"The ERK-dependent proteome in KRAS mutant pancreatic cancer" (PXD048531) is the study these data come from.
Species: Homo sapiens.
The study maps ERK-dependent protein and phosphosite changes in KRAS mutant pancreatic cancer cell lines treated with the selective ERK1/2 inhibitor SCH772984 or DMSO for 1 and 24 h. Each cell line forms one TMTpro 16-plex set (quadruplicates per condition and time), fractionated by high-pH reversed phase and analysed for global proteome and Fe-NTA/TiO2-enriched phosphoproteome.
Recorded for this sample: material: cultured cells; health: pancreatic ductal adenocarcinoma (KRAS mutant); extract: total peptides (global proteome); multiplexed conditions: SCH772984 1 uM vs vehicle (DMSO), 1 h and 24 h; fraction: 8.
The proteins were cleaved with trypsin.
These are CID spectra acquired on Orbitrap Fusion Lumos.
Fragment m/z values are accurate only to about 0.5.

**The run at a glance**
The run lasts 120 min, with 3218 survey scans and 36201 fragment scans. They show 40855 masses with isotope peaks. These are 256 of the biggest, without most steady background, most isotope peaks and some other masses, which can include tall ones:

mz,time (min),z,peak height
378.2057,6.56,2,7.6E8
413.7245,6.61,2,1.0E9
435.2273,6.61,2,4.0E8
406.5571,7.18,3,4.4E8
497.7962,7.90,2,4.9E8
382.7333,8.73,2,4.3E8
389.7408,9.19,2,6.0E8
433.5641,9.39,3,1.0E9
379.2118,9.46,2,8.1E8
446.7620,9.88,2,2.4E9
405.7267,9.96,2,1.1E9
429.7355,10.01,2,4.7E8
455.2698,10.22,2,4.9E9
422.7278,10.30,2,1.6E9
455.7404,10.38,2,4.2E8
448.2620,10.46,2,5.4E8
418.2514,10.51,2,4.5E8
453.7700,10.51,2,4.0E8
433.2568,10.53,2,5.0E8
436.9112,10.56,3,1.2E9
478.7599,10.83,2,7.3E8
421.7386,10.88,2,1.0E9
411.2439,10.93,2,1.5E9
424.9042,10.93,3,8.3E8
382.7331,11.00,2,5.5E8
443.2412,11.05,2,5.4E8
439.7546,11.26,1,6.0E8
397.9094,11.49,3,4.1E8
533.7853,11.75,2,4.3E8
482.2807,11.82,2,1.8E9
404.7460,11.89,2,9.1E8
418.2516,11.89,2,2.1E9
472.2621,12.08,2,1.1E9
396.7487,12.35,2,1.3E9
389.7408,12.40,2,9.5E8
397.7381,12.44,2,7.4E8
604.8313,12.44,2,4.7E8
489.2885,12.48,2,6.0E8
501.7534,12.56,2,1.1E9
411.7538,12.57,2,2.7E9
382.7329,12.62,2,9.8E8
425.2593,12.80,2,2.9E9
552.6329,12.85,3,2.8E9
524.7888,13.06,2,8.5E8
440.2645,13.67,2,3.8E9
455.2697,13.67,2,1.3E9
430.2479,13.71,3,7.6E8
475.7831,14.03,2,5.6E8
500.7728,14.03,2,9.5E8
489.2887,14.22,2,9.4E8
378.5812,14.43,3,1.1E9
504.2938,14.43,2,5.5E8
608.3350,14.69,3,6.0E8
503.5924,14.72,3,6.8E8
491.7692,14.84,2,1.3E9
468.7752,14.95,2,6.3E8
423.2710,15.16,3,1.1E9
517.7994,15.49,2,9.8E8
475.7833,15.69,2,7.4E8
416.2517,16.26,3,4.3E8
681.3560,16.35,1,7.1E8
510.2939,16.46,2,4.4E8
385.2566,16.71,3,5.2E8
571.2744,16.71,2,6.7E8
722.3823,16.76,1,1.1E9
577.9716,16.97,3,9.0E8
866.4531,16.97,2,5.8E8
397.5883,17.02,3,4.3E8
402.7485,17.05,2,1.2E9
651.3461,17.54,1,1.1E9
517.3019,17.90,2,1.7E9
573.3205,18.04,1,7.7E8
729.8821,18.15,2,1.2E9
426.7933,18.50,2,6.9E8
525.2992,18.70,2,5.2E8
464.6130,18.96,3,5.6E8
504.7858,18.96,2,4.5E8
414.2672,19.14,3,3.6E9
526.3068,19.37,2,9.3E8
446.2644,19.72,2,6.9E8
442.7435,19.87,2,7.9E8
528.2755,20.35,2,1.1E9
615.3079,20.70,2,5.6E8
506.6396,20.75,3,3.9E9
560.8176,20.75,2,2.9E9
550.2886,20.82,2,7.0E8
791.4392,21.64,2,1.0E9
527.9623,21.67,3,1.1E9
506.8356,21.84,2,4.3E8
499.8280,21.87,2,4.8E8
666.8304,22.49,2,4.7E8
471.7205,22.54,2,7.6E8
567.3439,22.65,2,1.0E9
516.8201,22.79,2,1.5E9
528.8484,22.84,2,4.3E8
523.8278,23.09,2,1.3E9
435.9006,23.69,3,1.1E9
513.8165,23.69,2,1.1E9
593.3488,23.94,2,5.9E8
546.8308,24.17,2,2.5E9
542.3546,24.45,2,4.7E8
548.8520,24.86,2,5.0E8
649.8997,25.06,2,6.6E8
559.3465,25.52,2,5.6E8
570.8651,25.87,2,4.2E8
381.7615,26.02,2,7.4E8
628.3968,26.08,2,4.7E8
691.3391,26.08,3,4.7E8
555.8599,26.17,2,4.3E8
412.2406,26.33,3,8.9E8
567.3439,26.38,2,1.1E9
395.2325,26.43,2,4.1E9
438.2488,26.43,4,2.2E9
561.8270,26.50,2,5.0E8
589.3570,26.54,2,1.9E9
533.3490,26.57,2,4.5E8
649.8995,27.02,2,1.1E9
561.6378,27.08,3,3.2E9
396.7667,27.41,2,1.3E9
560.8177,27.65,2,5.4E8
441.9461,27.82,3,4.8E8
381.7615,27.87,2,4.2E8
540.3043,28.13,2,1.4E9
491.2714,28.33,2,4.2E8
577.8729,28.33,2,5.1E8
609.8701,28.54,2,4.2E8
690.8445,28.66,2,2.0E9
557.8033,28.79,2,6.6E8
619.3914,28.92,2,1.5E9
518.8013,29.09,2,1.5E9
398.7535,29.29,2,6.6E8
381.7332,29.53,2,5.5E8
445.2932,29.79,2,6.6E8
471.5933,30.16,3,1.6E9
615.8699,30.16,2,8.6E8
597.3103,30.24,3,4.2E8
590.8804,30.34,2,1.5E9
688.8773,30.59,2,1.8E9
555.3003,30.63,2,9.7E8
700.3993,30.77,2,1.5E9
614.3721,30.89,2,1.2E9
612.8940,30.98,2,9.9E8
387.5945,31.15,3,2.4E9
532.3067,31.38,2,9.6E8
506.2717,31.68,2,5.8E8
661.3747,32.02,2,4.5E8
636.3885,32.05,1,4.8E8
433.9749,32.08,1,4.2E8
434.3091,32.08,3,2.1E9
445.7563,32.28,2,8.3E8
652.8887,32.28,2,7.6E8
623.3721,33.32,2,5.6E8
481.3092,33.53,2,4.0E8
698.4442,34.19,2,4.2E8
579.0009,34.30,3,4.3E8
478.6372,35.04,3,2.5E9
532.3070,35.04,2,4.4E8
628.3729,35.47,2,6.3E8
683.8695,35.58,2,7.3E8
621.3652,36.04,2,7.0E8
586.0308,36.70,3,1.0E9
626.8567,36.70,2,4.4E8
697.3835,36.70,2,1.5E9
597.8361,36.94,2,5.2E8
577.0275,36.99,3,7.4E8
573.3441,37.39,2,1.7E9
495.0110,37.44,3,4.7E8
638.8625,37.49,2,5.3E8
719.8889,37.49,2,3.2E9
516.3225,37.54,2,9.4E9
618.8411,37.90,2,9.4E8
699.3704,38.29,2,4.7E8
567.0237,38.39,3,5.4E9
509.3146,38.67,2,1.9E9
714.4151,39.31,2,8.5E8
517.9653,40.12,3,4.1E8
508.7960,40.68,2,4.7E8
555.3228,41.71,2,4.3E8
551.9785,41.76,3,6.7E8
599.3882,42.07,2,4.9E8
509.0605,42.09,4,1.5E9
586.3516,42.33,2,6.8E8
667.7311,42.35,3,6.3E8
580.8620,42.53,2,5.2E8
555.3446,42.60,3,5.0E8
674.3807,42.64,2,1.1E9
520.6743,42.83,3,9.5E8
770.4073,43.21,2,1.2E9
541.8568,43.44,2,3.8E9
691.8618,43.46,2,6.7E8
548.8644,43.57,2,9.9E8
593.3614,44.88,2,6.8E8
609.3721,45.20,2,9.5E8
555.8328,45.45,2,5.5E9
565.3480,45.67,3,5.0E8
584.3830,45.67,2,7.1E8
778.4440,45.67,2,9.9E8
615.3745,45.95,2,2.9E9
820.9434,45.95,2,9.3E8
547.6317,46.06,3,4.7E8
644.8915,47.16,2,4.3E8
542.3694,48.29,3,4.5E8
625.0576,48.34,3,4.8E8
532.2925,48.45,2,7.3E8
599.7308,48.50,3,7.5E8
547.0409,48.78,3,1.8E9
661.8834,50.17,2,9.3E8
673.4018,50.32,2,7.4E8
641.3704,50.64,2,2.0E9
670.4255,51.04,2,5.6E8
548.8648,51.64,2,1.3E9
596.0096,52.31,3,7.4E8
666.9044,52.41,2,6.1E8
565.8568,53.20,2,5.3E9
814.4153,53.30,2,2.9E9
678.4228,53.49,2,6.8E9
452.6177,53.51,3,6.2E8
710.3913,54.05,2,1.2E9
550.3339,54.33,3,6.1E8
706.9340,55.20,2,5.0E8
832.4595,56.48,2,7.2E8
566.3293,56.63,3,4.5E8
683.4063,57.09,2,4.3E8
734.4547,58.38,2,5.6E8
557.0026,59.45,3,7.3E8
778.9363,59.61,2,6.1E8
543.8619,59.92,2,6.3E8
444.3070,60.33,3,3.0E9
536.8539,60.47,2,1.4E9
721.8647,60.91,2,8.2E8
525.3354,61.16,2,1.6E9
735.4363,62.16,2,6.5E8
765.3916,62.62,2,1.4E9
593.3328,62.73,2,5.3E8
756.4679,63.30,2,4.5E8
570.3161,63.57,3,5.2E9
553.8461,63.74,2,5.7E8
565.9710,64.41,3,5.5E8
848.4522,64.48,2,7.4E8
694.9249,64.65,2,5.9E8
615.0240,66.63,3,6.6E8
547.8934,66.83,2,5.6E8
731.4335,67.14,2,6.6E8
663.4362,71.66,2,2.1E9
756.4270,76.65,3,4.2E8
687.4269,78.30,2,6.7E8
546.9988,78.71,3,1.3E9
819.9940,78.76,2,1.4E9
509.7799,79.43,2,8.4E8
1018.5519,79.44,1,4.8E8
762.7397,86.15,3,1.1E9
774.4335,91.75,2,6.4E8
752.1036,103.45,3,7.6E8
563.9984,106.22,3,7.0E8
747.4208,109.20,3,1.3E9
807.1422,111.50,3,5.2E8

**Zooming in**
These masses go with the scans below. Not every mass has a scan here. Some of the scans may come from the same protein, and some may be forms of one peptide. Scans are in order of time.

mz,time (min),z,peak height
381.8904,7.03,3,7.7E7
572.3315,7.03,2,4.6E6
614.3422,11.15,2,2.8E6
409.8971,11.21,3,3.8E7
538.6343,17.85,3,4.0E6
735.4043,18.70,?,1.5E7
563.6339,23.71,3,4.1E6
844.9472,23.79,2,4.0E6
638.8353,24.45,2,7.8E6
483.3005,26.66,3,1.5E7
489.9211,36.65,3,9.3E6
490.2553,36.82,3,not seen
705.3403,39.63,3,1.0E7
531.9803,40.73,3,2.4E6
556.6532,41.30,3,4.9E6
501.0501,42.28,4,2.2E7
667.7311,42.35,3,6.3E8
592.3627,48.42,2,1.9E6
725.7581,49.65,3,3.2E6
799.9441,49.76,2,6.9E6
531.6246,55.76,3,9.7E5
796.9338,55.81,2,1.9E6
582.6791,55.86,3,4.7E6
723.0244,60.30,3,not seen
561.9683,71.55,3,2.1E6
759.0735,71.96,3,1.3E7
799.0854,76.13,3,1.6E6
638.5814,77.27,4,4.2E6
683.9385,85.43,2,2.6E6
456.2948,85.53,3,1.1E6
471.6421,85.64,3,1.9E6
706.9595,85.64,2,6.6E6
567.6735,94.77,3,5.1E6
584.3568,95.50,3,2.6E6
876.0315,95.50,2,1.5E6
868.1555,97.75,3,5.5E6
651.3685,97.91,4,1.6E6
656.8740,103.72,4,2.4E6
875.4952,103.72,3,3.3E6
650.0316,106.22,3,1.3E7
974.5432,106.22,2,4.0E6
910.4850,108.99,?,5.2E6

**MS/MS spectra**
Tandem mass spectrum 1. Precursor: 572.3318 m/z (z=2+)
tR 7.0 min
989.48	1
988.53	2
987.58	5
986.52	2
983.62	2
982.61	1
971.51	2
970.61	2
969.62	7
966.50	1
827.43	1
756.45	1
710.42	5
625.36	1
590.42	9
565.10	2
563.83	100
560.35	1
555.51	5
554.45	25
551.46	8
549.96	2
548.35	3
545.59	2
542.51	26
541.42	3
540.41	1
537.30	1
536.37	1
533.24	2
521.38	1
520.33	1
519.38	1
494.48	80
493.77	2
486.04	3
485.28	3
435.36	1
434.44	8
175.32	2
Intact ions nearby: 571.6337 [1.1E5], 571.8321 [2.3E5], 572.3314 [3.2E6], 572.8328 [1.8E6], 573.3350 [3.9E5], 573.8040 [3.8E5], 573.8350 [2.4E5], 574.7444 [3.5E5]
Assignment: (tmtpro)-ERPPGQR [0.85]; alternatively none of these [0.15]
Peak identities:
ion	m/z
b1+	434.44
b1+ isotope	435.36
b6++	485.28
y5+	554.45
y5+ isotope	555.51
precursor-H2O++	563.83
b2+	590.42
y6+	710.42
b6+	969.62
b6+ isotope	970.61

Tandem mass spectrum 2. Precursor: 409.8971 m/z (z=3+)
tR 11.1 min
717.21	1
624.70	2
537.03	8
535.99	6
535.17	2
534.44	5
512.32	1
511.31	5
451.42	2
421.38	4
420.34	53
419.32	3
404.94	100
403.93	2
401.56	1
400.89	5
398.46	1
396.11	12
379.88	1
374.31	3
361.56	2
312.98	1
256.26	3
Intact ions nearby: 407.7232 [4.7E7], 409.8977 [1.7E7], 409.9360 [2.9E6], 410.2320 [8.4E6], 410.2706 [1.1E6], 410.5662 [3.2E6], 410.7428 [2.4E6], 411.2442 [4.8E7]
Assignment: (tmtpro)-DPSIHQAR [0.95]
Peak identities:
ion	m/z
y4++	256.26
y3+	374.31
y7-H2O++ or y7-NH3++	396.11
precursor-H2O+++	403.93
y7++	404.94
b1+	420.34
b1+ isotope	421.38
y4+	511.31
y4+ isotope	512.32

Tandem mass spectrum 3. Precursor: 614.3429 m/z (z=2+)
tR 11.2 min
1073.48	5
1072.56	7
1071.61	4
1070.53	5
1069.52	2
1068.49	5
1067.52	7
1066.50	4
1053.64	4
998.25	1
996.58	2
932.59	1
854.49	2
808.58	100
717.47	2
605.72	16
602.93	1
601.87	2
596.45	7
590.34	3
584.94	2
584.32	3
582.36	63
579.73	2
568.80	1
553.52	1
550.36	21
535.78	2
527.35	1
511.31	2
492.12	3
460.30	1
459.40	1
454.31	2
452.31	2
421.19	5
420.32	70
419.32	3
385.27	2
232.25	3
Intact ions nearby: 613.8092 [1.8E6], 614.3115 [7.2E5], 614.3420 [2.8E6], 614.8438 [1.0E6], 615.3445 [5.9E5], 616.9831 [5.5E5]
Assignment: (tmtpro)-DPSIHQAR [0.90]
Peak identities:
ion	m/z
b1+	420.32
b1+ isotope	421.19
precursor-H2O++	605.72
b4+	717.47
y7+	808.58
b5+	854.49
b7+	1053.64

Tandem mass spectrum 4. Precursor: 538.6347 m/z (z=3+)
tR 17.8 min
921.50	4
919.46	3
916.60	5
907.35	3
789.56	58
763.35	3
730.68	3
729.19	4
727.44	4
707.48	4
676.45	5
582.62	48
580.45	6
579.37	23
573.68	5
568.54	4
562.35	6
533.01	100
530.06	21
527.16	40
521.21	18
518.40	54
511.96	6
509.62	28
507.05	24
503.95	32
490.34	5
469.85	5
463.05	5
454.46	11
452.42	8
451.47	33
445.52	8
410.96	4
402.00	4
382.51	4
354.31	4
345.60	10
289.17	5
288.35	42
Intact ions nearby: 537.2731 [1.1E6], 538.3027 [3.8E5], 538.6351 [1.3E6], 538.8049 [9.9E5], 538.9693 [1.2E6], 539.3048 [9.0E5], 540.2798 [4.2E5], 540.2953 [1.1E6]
Assignment: (tmtpro)-HSFSGSQQK(tmtpro) [0.99]
Peak identities:
ion	m/z
y3++	354.31
b5++	410.96
y1+	451.47
y1+ isotope	452.42
b6++	454.46
y6++	469.85
b7-H2O++ or b7-NH3++	509.62
b7++	518.40
precursor-H2O+++	533.01
y2-NH3+	562.35
y2+	579.37
y2+ isotope	580.45
b8++	582.62
b3+	676.45
y3+	707.48
b4+	763.35
b6+	907.35

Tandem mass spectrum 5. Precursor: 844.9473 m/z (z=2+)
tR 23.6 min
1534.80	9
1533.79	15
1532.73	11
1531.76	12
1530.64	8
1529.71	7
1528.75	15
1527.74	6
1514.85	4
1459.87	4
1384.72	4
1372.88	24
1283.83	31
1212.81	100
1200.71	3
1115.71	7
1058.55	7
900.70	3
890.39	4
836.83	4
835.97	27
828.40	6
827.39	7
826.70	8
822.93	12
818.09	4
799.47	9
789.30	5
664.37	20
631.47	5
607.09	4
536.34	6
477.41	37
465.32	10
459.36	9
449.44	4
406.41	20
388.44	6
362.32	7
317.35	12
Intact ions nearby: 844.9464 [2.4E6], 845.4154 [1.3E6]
Assignment: (tmtpro)-TAPGPATTQAGDAAR [0.99]
Peak identities:
ion	m/z
y3+	317.35
b1+	406.41
a2+	449.44
b2-H2O+	459.36
b2+	477.41
y13++	607.09
b4+	631.47
b6+	799.47
precursor-H2O++	835.97
b7+	900.70
y11+	1058.55
y12+	1115.71
b10+	1200.71
y13+	1212.81
y14+	1283.83
b12+	1372.88
b14+	1514.85

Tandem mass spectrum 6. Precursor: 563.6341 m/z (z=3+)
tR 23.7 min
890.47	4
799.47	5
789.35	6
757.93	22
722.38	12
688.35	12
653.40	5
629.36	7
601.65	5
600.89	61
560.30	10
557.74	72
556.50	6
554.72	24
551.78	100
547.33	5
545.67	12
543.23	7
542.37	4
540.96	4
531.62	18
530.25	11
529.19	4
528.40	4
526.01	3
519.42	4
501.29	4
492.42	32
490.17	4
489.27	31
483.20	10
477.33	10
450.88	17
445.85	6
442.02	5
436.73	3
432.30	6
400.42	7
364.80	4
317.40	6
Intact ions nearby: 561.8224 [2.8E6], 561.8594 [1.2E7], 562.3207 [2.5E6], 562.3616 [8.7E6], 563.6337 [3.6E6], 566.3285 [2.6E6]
Assignment: (tmtpro)-TAPGPATTQAGDAAR [0.99]
Peak identities:
ion	m/z
y4+	432.30
y9++	445.85
b7++	450.88
b2+	477.33
y5+	489.27
y5+ isotope	490.17
b8-H2O++	492.42
b8++	501.29
y11++	530.25
y6-H2O+	542.37
y6-NH3+	543.23
precursor-H2O+++	557.74
y6+	560.30
b10++	600.89
b11++	629.36
y7+	688.35
b13++	722.38
b14++	757.93
y8+	789.35
b6+	799.47
y9+	890.47

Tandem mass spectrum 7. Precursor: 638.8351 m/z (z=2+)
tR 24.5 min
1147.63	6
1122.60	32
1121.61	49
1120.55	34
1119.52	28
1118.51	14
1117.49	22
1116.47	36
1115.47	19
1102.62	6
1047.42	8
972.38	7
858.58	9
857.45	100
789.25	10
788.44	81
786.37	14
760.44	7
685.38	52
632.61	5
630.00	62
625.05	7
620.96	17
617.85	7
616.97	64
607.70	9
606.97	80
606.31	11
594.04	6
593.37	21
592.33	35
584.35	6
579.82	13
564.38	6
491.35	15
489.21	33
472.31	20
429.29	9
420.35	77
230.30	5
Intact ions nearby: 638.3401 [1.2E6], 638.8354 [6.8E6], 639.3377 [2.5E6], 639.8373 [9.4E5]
Assignment: (tmtpro)-DATPVPC(cam)GR [0.99]
Peak identities:
ion	m/z
b1+	420.35
y8++	429.29
y4+	489.21
b2+	491.35
a3+	564.38
b3+	592.33
precursor-H2O++	630.00
y6+	685.38
a5+	760.44
y7+	786.37
b5+	788.44
b5+ isotope	789.25
y8+	857.45
y8+ isotope	858.58
b8+	1102.62

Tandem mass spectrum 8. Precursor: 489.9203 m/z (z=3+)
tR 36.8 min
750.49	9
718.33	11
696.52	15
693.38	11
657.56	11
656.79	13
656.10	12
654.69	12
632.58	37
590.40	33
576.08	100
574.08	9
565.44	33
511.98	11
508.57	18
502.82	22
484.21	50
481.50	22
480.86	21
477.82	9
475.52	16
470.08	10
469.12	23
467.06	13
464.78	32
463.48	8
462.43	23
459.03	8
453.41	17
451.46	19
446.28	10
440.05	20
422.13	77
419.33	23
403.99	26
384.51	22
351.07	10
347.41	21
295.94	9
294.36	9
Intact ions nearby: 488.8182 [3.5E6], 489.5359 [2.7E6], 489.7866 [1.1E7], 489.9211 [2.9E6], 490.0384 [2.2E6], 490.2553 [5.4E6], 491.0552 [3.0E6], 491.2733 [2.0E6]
Assignment: (tmtpro)-NAPYQHMFR [0.90]
Peak identities:
ion	m/z
y4++	295.94
b1+	419.33
b5++	440.05
y3+	453.41
a2+	462.43
precursor-H2O+++	484.21
b6++	508.57
b7++	574.08
y4+	590.40
y5+	718.33
b4+	750.49

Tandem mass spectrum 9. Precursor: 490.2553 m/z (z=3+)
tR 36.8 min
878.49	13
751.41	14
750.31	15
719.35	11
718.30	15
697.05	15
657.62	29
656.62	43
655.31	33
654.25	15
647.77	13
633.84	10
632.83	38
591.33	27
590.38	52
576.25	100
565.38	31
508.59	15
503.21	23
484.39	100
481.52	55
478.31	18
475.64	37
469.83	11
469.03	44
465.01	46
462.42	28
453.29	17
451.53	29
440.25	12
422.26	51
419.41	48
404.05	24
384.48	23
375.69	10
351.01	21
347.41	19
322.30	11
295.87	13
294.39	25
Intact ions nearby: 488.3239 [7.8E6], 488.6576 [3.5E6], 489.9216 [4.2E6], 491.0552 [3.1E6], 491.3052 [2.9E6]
Assignment: (tmtpro)-NAPYQHMFR at M+1 [0.99]
Peak identities:
ion	m/z
y4++	295.87
y2+	322.30
b4++	375.69
b1+	419.41
y3+	453.29
a2+	462.42
precursor-H2O+++	484.39
b6++	508.59
y4+	590.38
y4+ isotope	591.33
b8++	647.77
y5+	718.30
b4+	750.31
b5+	878.49

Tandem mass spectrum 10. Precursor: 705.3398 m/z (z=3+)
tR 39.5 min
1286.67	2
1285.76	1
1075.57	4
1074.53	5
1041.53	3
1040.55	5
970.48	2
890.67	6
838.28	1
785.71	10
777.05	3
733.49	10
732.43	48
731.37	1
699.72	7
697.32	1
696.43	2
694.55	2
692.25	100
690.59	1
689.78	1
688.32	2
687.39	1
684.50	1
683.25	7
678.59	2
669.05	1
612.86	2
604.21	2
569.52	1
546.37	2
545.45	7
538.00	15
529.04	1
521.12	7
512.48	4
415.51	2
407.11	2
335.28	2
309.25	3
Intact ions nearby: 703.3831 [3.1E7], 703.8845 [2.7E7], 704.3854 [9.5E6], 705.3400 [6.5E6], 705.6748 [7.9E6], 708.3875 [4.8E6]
Assignment: (tmtpro)-ESPNPPNPSGQC(cam)PIC(cam)R [0.90]
Peak identities:
ion	m/z
y2+	335.28
y9++	538.00
y4+	545.45
y4+ isotope	546.37
y12++	692.25
b11-H2O++	696.43
precursor-H2O+++	699.72
b4+	732.43
b4+ isotope	733.49
b12++	785.71
b7+	1040.55
b7+ isotope	1041.53
y9+	1074.53
y9+ isotope	1075.57

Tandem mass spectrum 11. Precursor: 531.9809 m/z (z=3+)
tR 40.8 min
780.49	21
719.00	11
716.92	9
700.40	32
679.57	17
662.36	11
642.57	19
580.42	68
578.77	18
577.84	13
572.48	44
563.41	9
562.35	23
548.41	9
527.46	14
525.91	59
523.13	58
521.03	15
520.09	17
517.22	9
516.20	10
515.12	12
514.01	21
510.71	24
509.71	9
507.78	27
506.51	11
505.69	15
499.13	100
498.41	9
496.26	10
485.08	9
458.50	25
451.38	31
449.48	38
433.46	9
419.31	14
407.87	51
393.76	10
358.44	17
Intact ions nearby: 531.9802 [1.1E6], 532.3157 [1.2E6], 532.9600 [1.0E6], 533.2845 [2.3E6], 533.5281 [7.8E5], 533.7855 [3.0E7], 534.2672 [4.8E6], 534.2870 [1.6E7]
Assignment: (tmtpro)-HC(cam)LVTVEK(tmtpro) [0.98]
Peak identities:
ion	m/z
b3++	358.44
b4++	407.87
b5-H2O++	449.48
y1+	451.38
b5++	458.50
b6++	507.78
y2-H2O+	562.35
y2-H2O+ isotope	563.41
b7++	572.48
y2+	580.42
y3+	679.57
y4+	780.49

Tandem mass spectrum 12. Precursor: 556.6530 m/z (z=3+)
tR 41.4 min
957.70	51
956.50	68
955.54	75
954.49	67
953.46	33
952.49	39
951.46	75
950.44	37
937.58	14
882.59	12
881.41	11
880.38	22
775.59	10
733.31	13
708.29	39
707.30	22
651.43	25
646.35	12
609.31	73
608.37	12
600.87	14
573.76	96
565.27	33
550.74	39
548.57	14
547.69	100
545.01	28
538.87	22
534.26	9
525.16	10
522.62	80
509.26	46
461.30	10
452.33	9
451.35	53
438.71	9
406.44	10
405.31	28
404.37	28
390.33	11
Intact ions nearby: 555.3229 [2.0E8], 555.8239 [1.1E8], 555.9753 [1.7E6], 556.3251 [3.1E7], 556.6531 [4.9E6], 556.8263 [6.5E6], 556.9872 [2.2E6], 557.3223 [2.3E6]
Assignment: no confident match

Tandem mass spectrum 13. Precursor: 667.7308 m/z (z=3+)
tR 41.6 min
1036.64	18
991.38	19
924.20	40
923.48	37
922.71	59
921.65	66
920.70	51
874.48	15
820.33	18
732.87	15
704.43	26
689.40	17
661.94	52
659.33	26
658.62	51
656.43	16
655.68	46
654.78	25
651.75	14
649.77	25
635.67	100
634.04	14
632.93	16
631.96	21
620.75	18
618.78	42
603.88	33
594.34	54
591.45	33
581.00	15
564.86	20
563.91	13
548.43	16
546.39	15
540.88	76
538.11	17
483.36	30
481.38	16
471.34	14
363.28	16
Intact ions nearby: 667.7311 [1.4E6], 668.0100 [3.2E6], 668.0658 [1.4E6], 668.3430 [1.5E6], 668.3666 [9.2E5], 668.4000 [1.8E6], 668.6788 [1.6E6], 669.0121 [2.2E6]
Assignment: (tmtpro)-K(tmtpro)LDDTPSGAGK(tmtpro) [0.85]; alternatively none of these [0.15]
Peak identities:
ion	m/z
b3++	483.36
b4++	540.88
b5++	591.45
precursor-H2O+++	661.94
y7+	921.65
y8+	1036.64

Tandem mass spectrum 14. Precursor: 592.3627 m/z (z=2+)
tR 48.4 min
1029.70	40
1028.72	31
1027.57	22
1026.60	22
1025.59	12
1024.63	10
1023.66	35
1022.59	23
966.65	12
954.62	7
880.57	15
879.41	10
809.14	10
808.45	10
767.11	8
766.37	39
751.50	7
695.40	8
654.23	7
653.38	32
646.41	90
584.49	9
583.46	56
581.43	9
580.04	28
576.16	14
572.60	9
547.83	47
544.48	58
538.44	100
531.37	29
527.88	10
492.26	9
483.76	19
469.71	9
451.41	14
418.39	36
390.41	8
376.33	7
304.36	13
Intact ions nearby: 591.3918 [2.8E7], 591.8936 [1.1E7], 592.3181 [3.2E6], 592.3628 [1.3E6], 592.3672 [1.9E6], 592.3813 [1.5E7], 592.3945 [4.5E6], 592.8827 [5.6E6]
Assignment: unidentified

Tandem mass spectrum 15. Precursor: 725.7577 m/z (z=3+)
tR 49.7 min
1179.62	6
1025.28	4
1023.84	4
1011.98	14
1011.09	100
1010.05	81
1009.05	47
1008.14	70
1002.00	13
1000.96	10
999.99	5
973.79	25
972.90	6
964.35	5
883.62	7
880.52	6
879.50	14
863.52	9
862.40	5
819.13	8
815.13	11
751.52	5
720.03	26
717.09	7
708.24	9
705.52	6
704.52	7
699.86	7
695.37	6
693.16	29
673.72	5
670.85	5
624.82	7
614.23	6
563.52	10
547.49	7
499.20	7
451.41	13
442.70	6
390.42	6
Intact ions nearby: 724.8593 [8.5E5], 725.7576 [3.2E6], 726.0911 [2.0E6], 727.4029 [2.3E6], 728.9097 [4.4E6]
Assignment: (tmtpro)-LEQC(cam)NTELK(tmtpro)K(tmtpro) [0.90]
Peak identities:
ion	m/z
a1+	390.42
y1+	451.41
b2+	547.49
y4++	563.52
y5++	614.23
y6++	670.85
precursor-H2O+++	720.03
y8++	815.13
y9++	879.50
y2+	883.62
b7+	1179.62

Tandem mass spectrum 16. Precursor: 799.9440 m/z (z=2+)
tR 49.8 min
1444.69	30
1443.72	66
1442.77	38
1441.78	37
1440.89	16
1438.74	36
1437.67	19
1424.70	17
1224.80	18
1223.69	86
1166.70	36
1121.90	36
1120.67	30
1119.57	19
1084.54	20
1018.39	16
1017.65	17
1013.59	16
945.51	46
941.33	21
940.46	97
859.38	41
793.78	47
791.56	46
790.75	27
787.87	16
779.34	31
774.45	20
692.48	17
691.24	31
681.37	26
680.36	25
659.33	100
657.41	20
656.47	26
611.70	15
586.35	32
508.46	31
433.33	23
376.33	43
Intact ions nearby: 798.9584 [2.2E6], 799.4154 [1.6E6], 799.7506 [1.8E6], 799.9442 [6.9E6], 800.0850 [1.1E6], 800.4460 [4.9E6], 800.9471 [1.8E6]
Assignment: (tmtpro)-AGPEPQELQGIR [0.90]
Peak identities:
ion	m/z
b1+	376.33
b2+	433.33
y5+	586.35
b4+	659.33
precursor-H2O++	790.75
y8+	940.46
y8+ isotope	941.33
b7+	1013.59
y10+	1166.70
y11+	1223.69
y11+ isotope	1224.80
b11+	1424.70

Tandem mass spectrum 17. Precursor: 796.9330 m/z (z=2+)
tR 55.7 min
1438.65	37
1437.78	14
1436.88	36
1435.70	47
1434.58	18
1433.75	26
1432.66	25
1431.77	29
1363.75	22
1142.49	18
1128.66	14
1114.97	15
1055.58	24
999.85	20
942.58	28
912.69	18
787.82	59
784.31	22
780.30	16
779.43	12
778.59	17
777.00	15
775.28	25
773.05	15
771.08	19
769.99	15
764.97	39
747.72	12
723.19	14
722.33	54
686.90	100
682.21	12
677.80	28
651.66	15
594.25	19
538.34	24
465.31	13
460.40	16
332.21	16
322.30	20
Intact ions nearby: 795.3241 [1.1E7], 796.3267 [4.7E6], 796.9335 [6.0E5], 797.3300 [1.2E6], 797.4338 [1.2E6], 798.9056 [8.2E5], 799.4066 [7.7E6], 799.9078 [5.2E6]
Assignment: (tmtpro)-C(cam)ESGGFLSK(tmtpro) [0.99]
Peak identities:
ion	m/z
b1+	465.31
y2+	538.34
b2+	594.25
y3+	651.66
precursor-H2O++	787.82
y6+	912.69
b6+	942.58
y7+	999.85
b7+	1055.58
y8+	1128.66
b8+	1142.49

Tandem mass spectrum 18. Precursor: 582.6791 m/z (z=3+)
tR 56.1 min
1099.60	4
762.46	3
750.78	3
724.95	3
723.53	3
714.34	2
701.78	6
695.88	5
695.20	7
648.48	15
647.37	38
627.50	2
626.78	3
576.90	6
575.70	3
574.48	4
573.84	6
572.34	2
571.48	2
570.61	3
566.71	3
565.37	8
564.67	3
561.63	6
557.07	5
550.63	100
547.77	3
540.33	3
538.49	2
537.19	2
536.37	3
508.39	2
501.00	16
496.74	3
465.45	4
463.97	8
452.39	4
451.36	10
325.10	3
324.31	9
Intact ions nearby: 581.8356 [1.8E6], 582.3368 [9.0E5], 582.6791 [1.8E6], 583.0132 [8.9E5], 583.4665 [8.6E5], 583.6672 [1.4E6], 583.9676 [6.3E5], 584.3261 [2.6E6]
Assignment: (tmtpro)-HC(cam)DVLAVPVK(tmtpro) [0.95]
Peak identities:
ion	m/z
y3++	324.31
y1+	451.36
y1+ isotope	452.39
b5++	465.45
b6++	501.00
b7++ or y2+	550.63
y3+	647.37
b7+	1099.60

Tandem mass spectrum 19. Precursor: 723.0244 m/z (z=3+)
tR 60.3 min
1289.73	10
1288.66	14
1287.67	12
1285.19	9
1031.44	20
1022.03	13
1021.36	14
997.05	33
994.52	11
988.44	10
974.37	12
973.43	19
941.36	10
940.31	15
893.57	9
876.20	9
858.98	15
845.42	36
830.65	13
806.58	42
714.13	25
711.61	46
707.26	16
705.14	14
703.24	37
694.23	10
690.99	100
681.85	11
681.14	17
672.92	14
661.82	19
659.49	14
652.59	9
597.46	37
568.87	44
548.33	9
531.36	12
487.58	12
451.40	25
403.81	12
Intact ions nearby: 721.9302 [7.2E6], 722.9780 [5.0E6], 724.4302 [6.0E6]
Assignment: (tmtpro)-AMSLVSNEGEGEQNEIR [0.99]
Peak identities:
ion	m/z
y8++	487.58
y4+	531.36
b8++	568.87
b9++	597.46
y5+	659.49
b10++	661.82
b4+	707.26
b5+	806.58
y7+	845.42
b14++	876.20
b6+	893.57
b15++	940.31
b16++	997.05
y9+	1031.44

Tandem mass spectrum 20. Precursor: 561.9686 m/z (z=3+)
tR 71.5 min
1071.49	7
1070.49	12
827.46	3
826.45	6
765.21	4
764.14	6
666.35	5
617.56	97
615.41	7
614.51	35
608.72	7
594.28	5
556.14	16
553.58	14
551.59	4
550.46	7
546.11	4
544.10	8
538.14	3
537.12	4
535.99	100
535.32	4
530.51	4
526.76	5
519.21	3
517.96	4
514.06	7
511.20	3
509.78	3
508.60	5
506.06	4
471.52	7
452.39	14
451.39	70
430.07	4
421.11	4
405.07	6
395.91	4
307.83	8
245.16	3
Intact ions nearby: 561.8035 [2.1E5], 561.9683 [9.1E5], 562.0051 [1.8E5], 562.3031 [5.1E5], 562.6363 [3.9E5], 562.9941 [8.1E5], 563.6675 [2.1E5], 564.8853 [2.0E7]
Assignment: (tmtpro)-FLTC(cam)DEYK(tmtpro) [0.98]
Peak identities:
ion	m/z
y2++	307.83
y4++	430.07
y1+	451.39
b5++	471.52
b6++	535.99
precursor-H2O+++	556.14
y2+	614.51
y2+ isotope	615.41
b7++	617.56
b3+	666.35
b4+	826.45
b4+ isotope	827.46
b6+	1070.49
b6+ isotope	1071.49

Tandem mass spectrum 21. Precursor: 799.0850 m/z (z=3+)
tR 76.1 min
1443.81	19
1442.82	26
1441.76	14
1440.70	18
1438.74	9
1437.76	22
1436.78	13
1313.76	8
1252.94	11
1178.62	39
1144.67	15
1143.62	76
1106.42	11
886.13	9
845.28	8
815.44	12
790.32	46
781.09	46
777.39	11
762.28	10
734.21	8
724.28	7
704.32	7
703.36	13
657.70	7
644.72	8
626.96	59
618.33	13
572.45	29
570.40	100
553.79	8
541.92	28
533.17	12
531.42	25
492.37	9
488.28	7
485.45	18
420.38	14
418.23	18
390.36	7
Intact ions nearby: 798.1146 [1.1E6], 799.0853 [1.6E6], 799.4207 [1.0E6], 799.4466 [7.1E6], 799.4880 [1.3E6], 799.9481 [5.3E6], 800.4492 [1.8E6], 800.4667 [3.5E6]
Assignment: (tmtpro)-AEAPAGPALGLPSPEAESGVDR [0.60]; alternatively none of these [0.40]
Peak identities:
ion	m/z
b8++	485.45
b2-NH3+	488.28
y5+	533.17
b9++	541.92
b10++	570.40
y11++	572.45
b11++	626.96
y13++	657.70
y8-NH3+	845.28
y11+	1143.62
y11+ isotope	1144.67
b11+	1252.94
y13+	1313.76
b13+	1436.78

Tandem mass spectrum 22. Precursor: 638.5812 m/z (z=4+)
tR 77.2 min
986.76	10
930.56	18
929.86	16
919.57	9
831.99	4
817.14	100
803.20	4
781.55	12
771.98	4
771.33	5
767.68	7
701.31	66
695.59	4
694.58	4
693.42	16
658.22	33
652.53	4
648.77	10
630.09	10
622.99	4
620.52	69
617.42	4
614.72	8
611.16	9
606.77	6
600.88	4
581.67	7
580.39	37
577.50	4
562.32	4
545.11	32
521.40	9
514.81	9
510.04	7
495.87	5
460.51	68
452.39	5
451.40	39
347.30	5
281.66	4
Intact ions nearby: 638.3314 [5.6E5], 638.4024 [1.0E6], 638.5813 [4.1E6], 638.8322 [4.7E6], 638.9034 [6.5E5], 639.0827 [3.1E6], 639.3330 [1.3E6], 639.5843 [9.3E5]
Assignment: (tmtpro)-FWNHEFVHC(cam)APEIEK(tmtpro) [0.99]
Peak identities:
ion	m/z
y3++	347.30
y1+	451.40
y5++	460.51
y6++	495.87
b9+++	521.40
b10+++	545.11
y2-H2O+	562.32
y2+	580.39
b12+++	620.52
b13+++	658.22
y3+	693.42
y3+ isotope	694.58
b8++ or b14+++	701.31
y10++	767.68
b9++	781.55
b10++	817.14
y11++	831.99
y5+	919.57
b12++	929.86
b13++	986.76

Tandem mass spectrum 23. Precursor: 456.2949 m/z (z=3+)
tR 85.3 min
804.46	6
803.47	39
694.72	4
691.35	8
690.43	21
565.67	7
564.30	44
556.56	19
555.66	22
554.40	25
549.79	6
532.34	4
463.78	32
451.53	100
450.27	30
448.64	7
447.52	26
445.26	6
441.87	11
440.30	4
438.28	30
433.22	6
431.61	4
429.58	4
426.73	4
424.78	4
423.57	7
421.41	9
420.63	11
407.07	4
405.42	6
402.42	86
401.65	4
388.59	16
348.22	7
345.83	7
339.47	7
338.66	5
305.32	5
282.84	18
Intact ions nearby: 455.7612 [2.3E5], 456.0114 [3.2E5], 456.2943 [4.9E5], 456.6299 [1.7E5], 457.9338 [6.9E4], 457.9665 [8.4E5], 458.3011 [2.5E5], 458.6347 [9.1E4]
Assignment: (tmtpro)-AWGALIK(tmtpro) [0.90]
Peak identities:
ion	m/z
y2++	282.84
b4++	345.83
a1+	348.22
b5++	402.42
y1+	451.53
y2+	564.30
b4+	690.43
b4+ isotope	691.35
b5+	803.47
b5+ isotope	804.46

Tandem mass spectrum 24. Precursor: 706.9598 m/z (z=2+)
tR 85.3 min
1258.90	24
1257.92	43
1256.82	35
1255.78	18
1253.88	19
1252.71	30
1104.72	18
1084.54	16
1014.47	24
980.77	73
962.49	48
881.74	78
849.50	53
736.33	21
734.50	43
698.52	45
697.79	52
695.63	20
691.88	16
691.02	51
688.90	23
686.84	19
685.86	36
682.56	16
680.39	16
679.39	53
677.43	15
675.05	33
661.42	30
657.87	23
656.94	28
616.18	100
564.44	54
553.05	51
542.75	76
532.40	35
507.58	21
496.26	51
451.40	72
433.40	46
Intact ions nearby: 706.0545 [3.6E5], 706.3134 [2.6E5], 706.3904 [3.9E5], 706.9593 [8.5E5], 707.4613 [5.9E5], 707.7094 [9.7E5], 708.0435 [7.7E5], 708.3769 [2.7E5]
Assignment: (tmtpro)-QVFGILK(tmtpro) [0.99]
Peak identities:
ion	m/z
b1+	433.40
y1+	451.40
b2+	532.40
y2+	564.44
b3-H2O+	661.42
y3+	677.43
b3+	679.39
b3+ isotope	680.39
precursor-H2O++	697.79
y4+	734.50
b4+	736.33
b5+	849.50
y5+	881.74
b6+	962.49
y6+	980.77

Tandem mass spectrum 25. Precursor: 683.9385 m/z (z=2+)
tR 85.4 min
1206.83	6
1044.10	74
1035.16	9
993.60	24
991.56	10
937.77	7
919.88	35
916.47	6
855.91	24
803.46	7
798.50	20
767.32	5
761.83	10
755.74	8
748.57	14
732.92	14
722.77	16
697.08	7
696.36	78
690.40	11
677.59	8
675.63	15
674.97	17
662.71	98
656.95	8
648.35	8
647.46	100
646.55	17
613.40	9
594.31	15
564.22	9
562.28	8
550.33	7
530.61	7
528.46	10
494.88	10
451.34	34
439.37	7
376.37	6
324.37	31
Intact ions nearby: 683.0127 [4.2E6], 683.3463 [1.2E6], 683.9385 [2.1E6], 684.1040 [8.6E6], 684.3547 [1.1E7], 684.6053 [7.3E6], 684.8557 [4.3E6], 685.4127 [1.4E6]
The same neutral mass as scan 23, at another charge and at about the same time. Recurring here: that scan's b4+, b5+ and y1+.
Assignment: (tmtpro)-AWGALIK(tmtpro) [0.90]
Peak identities:
ion	m/z
b1+	376.37
y1+	451.34
b2+	562.28
precursor-H2O++	674.97
y3+	677.59
b4+	690.40
y4+	748.57
b5+	803.46
b6+	916.47
y6+	991.56

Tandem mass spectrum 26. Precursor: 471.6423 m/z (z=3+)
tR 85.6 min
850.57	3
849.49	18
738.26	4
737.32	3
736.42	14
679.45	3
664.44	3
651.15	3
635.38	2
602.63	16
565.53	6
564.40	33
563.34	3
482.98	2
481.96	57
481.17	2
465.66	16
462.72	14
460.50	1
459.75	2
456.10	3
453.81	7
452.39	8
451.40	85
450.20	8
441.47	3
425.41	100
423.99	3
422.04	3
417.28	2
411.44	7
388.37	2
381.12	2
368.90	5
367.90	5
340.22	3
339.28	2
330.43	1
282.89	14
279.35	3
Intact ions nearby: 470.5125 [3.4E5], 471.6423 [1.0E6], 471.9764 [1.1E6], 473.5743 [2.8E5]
The same neutral mass as scan 24, at another charge and at about the same time. The peaks in common include that scan's b3+, b4+, b5+, y1+ and y2+.
Assignment: (tmtpro)-QVFGILK(tmtpro) [0.99]
Peak identities:
ion	m/z
y2++	282.89
y4++	367.90
b4++	368.90
b5++	425.41
y5++	441.47
y1+	451.40
y1+ isotope	452.39
precursor-H2O+++	465.66
b6++	481.96
y2+	564.40
y2+ isotope	565.53
b3+	679.45
b4+	736.42
b4+ isotope	737.32
b5+	849.49
b5+ isotope	850.57

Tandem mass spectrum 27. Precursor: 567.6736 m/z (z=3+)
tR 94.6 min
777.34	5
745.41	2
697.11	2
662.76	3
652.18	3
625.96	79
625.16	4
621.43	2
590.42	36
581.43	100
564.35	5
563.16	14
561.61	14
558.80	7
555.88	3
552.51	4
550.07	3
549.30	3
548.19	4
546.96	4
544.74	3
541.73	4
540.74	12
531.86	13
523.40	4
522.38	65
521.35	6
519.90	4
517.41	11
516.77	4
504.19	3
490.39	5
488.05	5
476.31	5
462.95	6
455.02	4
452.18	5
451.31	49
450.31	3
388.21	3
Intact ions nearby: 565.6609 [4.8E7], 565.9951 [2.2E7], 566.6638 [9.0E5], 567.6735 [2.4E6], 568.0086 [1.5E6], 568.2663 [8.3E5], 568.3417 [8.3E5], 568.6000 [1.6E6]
Assignment: (tmtpro)-EETLFNVIK(tmtpro) [0.95]
Peak identities:
ion	m/z
y1+	451.31
y1+ isotope	452.18
b2+	563.16
b8++	625.96

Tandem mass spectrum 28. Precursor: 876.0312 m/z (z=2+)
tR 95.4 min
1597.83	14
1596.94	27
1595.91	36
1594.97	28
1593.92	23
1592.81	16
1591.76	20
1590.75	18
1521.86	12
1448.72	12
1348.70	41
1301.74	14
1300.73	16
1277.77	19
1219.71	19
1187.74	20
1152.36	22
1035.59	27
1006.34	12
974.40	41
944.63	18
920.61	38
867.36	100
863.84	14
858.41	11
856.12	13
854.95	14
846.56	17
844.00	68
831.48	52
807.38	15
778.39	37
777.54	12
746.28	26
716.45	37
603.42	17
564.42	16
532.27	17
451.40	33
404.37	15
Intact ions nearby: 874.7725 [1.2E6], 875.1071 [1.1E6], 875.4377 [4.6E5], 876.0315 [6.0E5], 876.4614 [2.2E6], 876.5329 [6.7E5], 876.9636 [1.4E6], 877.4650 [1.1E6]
Assignment: (tmtpro)-NLALDINELK(tmtpro) [0.99]
Peak identities:
ion	m/z
y1+	451.40
b2+	532.27
y2+	564.42
b3+	603.42
b4+	716.45
y4+	807.38
b5+	831.48
precursor-H2O++	867.36
y5+	920.61
b6+	944.63
y6+	1035.59
b8+	1187.74
y8+	1219.71
b9+	1300.73
b9+ isotope	1301.74

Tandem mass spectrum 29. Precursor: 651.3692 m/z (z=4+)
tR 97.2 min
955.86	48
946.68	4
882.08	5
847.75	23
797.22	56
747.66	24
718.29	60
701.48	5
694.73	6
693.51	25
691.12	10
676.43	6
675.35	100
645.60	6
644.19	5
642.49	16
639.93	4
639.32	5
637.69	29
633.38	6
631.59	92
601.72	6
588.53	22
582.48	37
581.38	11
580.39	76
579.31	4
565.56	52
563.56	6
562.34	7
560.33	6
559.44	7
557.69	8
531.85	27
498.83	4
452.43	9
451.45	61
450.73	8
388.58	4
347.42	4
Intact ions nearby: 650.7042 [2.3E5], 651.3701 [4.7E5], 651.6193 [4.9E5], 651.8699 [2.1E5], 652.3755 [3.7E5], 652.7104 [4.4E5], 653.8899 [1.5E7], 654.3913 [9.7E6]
Assignment: (tmtpro)-C(cam)HVPLAQAQALVTSELEK(tmtpro) [0.90]
Peak identities:
ion	m/z
y3++	347.42
y1+	451.45
y1+ isotope	452.43
y2-H2O+	562.34
y2+	580.39
y2+ isotope	581.38
b10++	691.12
y3+	693.51
b3+	701.48
b11++	747.66
b12++	797.22
b13++	847.75
b14-H2O++	882.08
b15-H2O++	946.68
b15++	955.86

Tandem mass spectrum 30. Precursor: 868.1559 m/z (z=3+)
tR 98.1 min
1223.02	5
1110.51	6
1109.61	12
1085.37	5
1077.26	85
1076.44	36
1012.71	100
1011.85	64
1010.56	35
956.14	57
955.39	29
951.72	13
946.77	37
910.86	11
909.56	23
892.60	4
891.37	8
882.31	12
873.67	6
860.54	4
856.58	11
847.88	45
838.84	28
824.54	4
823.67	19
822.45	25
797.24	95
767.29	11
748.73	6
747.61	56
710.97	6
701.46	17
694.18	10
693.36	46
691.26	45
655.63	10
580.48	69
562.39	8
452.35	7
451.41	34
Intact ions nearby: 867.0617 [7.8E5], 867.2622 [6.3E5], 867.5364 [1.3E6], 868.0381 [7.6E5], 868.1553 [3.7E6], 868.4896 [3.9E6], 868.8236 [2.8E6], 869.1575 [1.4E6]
The same neutral mass as scan 29, in a different charge state. The peaks in common include that scan's b10++, b11++, b12++, b13++, b15++, y1+, y2+ and y3+.
Assignment: (tmtpro)-C(cam)HVPLAQAQALVTSELEK(tmtpro) [0.99]
Peak identities:
ion	m/z
y1+	451.41
y1+ isotope	452.35
y2-H2O+	562.39
y2+	580.48
b9++	655.63
b10++	691.26
y3+	693.36
y3+ isotope	694.18
b3+	701.46
b11++	747.61
b12++	797.24
y4+	822.45
b13-H2O++ or b13-NH3++	838.84
b13++	847.88
b14++ or y5-H2O+	891.37
y5+	909.56
y15++	951.72
b15++	955.39
y6+	1010.56
b16++	1011.85
b17++	1076.44
y7+	1109.61

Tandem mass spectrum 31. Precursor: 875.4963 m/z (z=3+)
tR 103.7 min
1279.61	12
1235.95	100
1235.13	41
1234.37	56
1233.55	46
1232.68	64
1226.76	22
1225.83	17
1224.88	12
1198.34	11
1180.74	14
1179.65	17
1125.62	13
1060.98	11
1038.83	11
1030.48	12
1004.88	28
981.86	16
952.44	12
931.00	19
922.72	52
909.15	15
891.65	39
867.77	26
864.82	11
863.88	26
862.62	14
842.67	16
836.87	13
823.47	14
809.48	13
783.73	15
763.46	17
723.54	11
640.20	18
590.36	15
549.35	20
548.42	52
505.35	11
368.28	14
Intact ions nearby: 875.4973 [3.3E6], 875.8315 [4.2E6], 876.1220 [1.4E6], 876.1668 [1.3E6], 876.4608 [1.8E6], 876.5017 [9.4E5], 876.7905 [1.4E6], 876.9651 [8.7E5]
Assignment: (tmtpro)-AELGTDLLSQLSLEDQK(tmtpro)R [0.90]
Peak identities:
ion	m/z
y3++	368.28
b2+	505.35
b11++	723.54
b13++	823.47
y12++	867.77
b6+	891.65
y16++	1060.98
y7+	1179.65
y7+ isotope	1180.74
b17++	1225.83

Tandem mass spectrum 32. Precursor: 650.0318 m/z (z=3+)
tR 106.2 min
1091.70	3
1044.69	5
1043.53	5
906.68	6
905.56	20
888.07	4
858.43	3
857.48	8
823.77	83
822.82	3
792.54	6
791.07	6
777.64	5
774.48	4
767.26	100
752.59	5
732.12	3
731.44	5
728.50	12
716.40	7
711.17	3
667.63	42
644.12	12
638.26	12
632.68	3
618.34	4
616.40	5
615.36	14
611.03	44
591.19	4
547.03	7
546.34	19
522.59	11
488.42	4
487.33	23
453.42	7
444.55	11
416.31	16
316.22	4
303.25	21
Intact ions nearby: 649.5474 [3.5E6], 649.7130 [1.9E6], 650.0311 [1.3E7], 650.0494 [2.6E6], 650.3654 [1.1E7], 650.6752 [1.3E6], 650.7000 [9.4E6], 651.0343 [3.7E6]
Assignment: (tmtpro)-ALESSLWELQALQR [0.99]
Peak identities:
ion	m/z
y2+	303.25
y3+	416.31
y4+	487.33
y4+ isotope	488.42
y8++	522.59
b7++	546.34
b8++	611.03
y5+	615.36
y5+ isotope	616.40
b3+	618.34
precursor-H2O+++	644.12
b9++	667.63
y6+	728.50
b10++	731.44
b11++	767.26
b5-H2O+	774.48
b5+	792.54
b12++	823.77
y7+	857.48
y7+ isotope	858.43
b6+	905.56
b6+ isotope	906.68
y8+	1043.53
b7+	1091.70

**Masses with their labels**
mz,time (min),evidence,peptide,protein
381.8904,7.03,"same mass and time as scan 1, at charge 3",(tmtpro)-ERPPGQR,CD2BP2
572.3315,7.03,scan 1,(tmtpro)-ERPPGQR,CD2BP2
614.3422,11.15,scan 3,(tmtpro)-DPSIHQAR,TTC1
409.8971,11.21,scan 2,(tmtpro)-DPSIHQAR,TTC1
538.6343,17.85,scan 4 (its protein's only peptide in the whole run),(tmtpro)-HSFSGSQQK(tmtpro),ZZEF1 (rests on one peptide)
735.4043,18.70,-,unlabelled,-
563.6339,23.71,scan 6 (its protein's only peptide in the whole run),(tmtpro)-TAPGPATTQAGDAAR,SYNGR3 (rests on one peptide)
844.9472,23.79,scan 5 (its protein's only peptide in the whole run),(tmtpro)-TAPGPATTQAGDAAR,SYNGR3 (rests on one peptide)
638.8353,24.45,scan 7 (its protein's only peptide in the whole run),(tmtpro)-DATPVPC(cam)GR,POLRMT (rests on one peptide)
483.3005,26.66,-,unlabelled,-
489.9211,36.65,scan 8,(tmtpro)-NAPYQHMFR,ITPR3
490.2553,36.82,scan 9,(tmtpro)-NAPYQHMFR at M+1,ITPR3
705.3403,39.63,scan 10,(tmtpro)-ESPNPPNPSGQC(cam)PIC(cam)R,MRPS18A
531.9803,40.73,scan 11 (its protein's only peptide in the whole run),(tmtpro)-HC(cam)LVTVEK(tmtpro),PROS1 (rests on one peptide)
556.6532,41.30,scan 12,unlabelled,-
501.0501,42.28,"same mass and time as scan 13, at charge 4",(tmtpro)-K(tmtpro)LDDTPSGAGK(tmtpro),CBX8
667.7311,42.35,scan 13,(tmtpro)-K(tmtpro)LDDTPSGAGK(tmtpro),CBX8
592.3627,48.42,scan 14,unlabelled,-
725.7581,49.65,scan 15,(tmtpro)-LEQC(cam)NTELK(tmtpro)K(tmtpro),SMC3
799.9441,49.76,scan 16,(tmtpro)-AGPEPQELQGIR,RIN1
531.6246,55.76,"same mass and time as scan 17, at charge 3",(tmtpro)-C(cam)ESGGFLSK(tmtpro),ITPR3
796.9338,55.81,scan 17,(tmtpro)-C(cam)ESGGFLSK(tmtpro),ITPR3
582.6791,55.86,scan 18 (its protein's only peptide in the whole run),(tmtpro)-HC(cam)DVLAVPVK(tmtpro),ZCCHC3 (rests on one peptide)
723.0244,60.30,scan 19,(tmtpro)-AMSLVSNEGEGEQNEIR,ITPR3
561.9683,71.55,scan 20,(tmtpro)-FLTC(cam)DEYK(tmtpro),ITPR3
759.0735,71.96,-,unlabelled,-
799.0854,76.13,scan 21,(tmtpro)-AEAPAGPALGLPSPEAESGVDR (uncertain),"NCBP3, if the peptide is right"
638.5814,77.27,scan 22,(tmtpro)-FWNHEFVHC(cam)APEIEK(tmtpro),CNOT1
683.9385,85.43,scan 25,(tmtpro)-AWGALIK(tmtpro),NCBP3
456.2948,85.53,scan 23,(tmtpro)-AWGALIK(tmtpro),NCBP3
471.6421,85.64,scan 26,(tmtpro)-QVFGILK(tmtpro),ITPR3 (or a close relative)
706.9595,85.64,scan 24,(tmtpro)-QVFGILK(tmtpro),ITPR3 (or a close relative)
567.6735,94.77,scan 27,(tmtpro)-EETLFNVIK(tmtpro),ITPR3
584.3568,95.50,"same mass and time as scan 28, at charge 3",(tmtpro)-NLALDINELK(tmtpro),CNOT1
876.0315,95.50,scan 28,(tmtpro)-NLALDINELK(tmtpro),CNOT1
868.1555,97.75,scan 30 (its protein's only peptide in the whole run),(tmtpro)-C(cam)HVPLAQAQALVTSELEK(tmtpro),FAM136A (rests on one peptide)
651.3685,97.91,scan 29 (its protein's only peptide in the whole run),(tmtpro)-C(cam)HVPLAQAQALVTSELEK(tmtpro),FAM136A (rests on one peptide)
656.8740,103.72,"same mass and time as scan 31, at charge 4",(tmtpro)-AELGTDLLSQLSLEDQK(tmtpro)R,SMC3
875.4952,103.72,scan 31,(tmtpro)-AELGTDLLSQLSLEDQK(tmtpro)R,SMC3
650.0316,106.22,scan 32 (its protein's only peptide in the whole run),(tmtpro)-ALESSLWELQALQR,NOC4L (rests on one peptide)
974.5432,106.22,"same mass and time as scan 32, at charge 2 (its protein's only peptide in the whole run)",(tmtpro)-ALESSLWELQALQR,NOC4L (rests on one peptide)
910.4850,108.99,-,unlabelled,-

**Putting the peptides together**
- Scans 8, 9, 17, 19, 20, 24, 26 and 27: 6 peptides of Inositol 1,4,5-trisphosphate-gated calcium channel ITPR3 (ITPR3, Q14573). These scans cover residues 251-258, 517-523, 546-554, 1638-1646, 2352-2360 and 2607-2623 of its 2671 residues. 1 of the peptides could also come from a close relative.
- Scans 15 and 31: 2 peptides of Structural maintenance of chromosomes protein 3 (SMC3, Q9UQE7). These scans cover residues 779-796 and 969-978 of its 1217 residues.
- Scans 22 and 28: 2 peptides of CCR4-NOT transcription complex subunit 1 (CNOT1, A5YKK6). These scans cover residues 1289-1298 and 2337-2351 of its 2376 residues.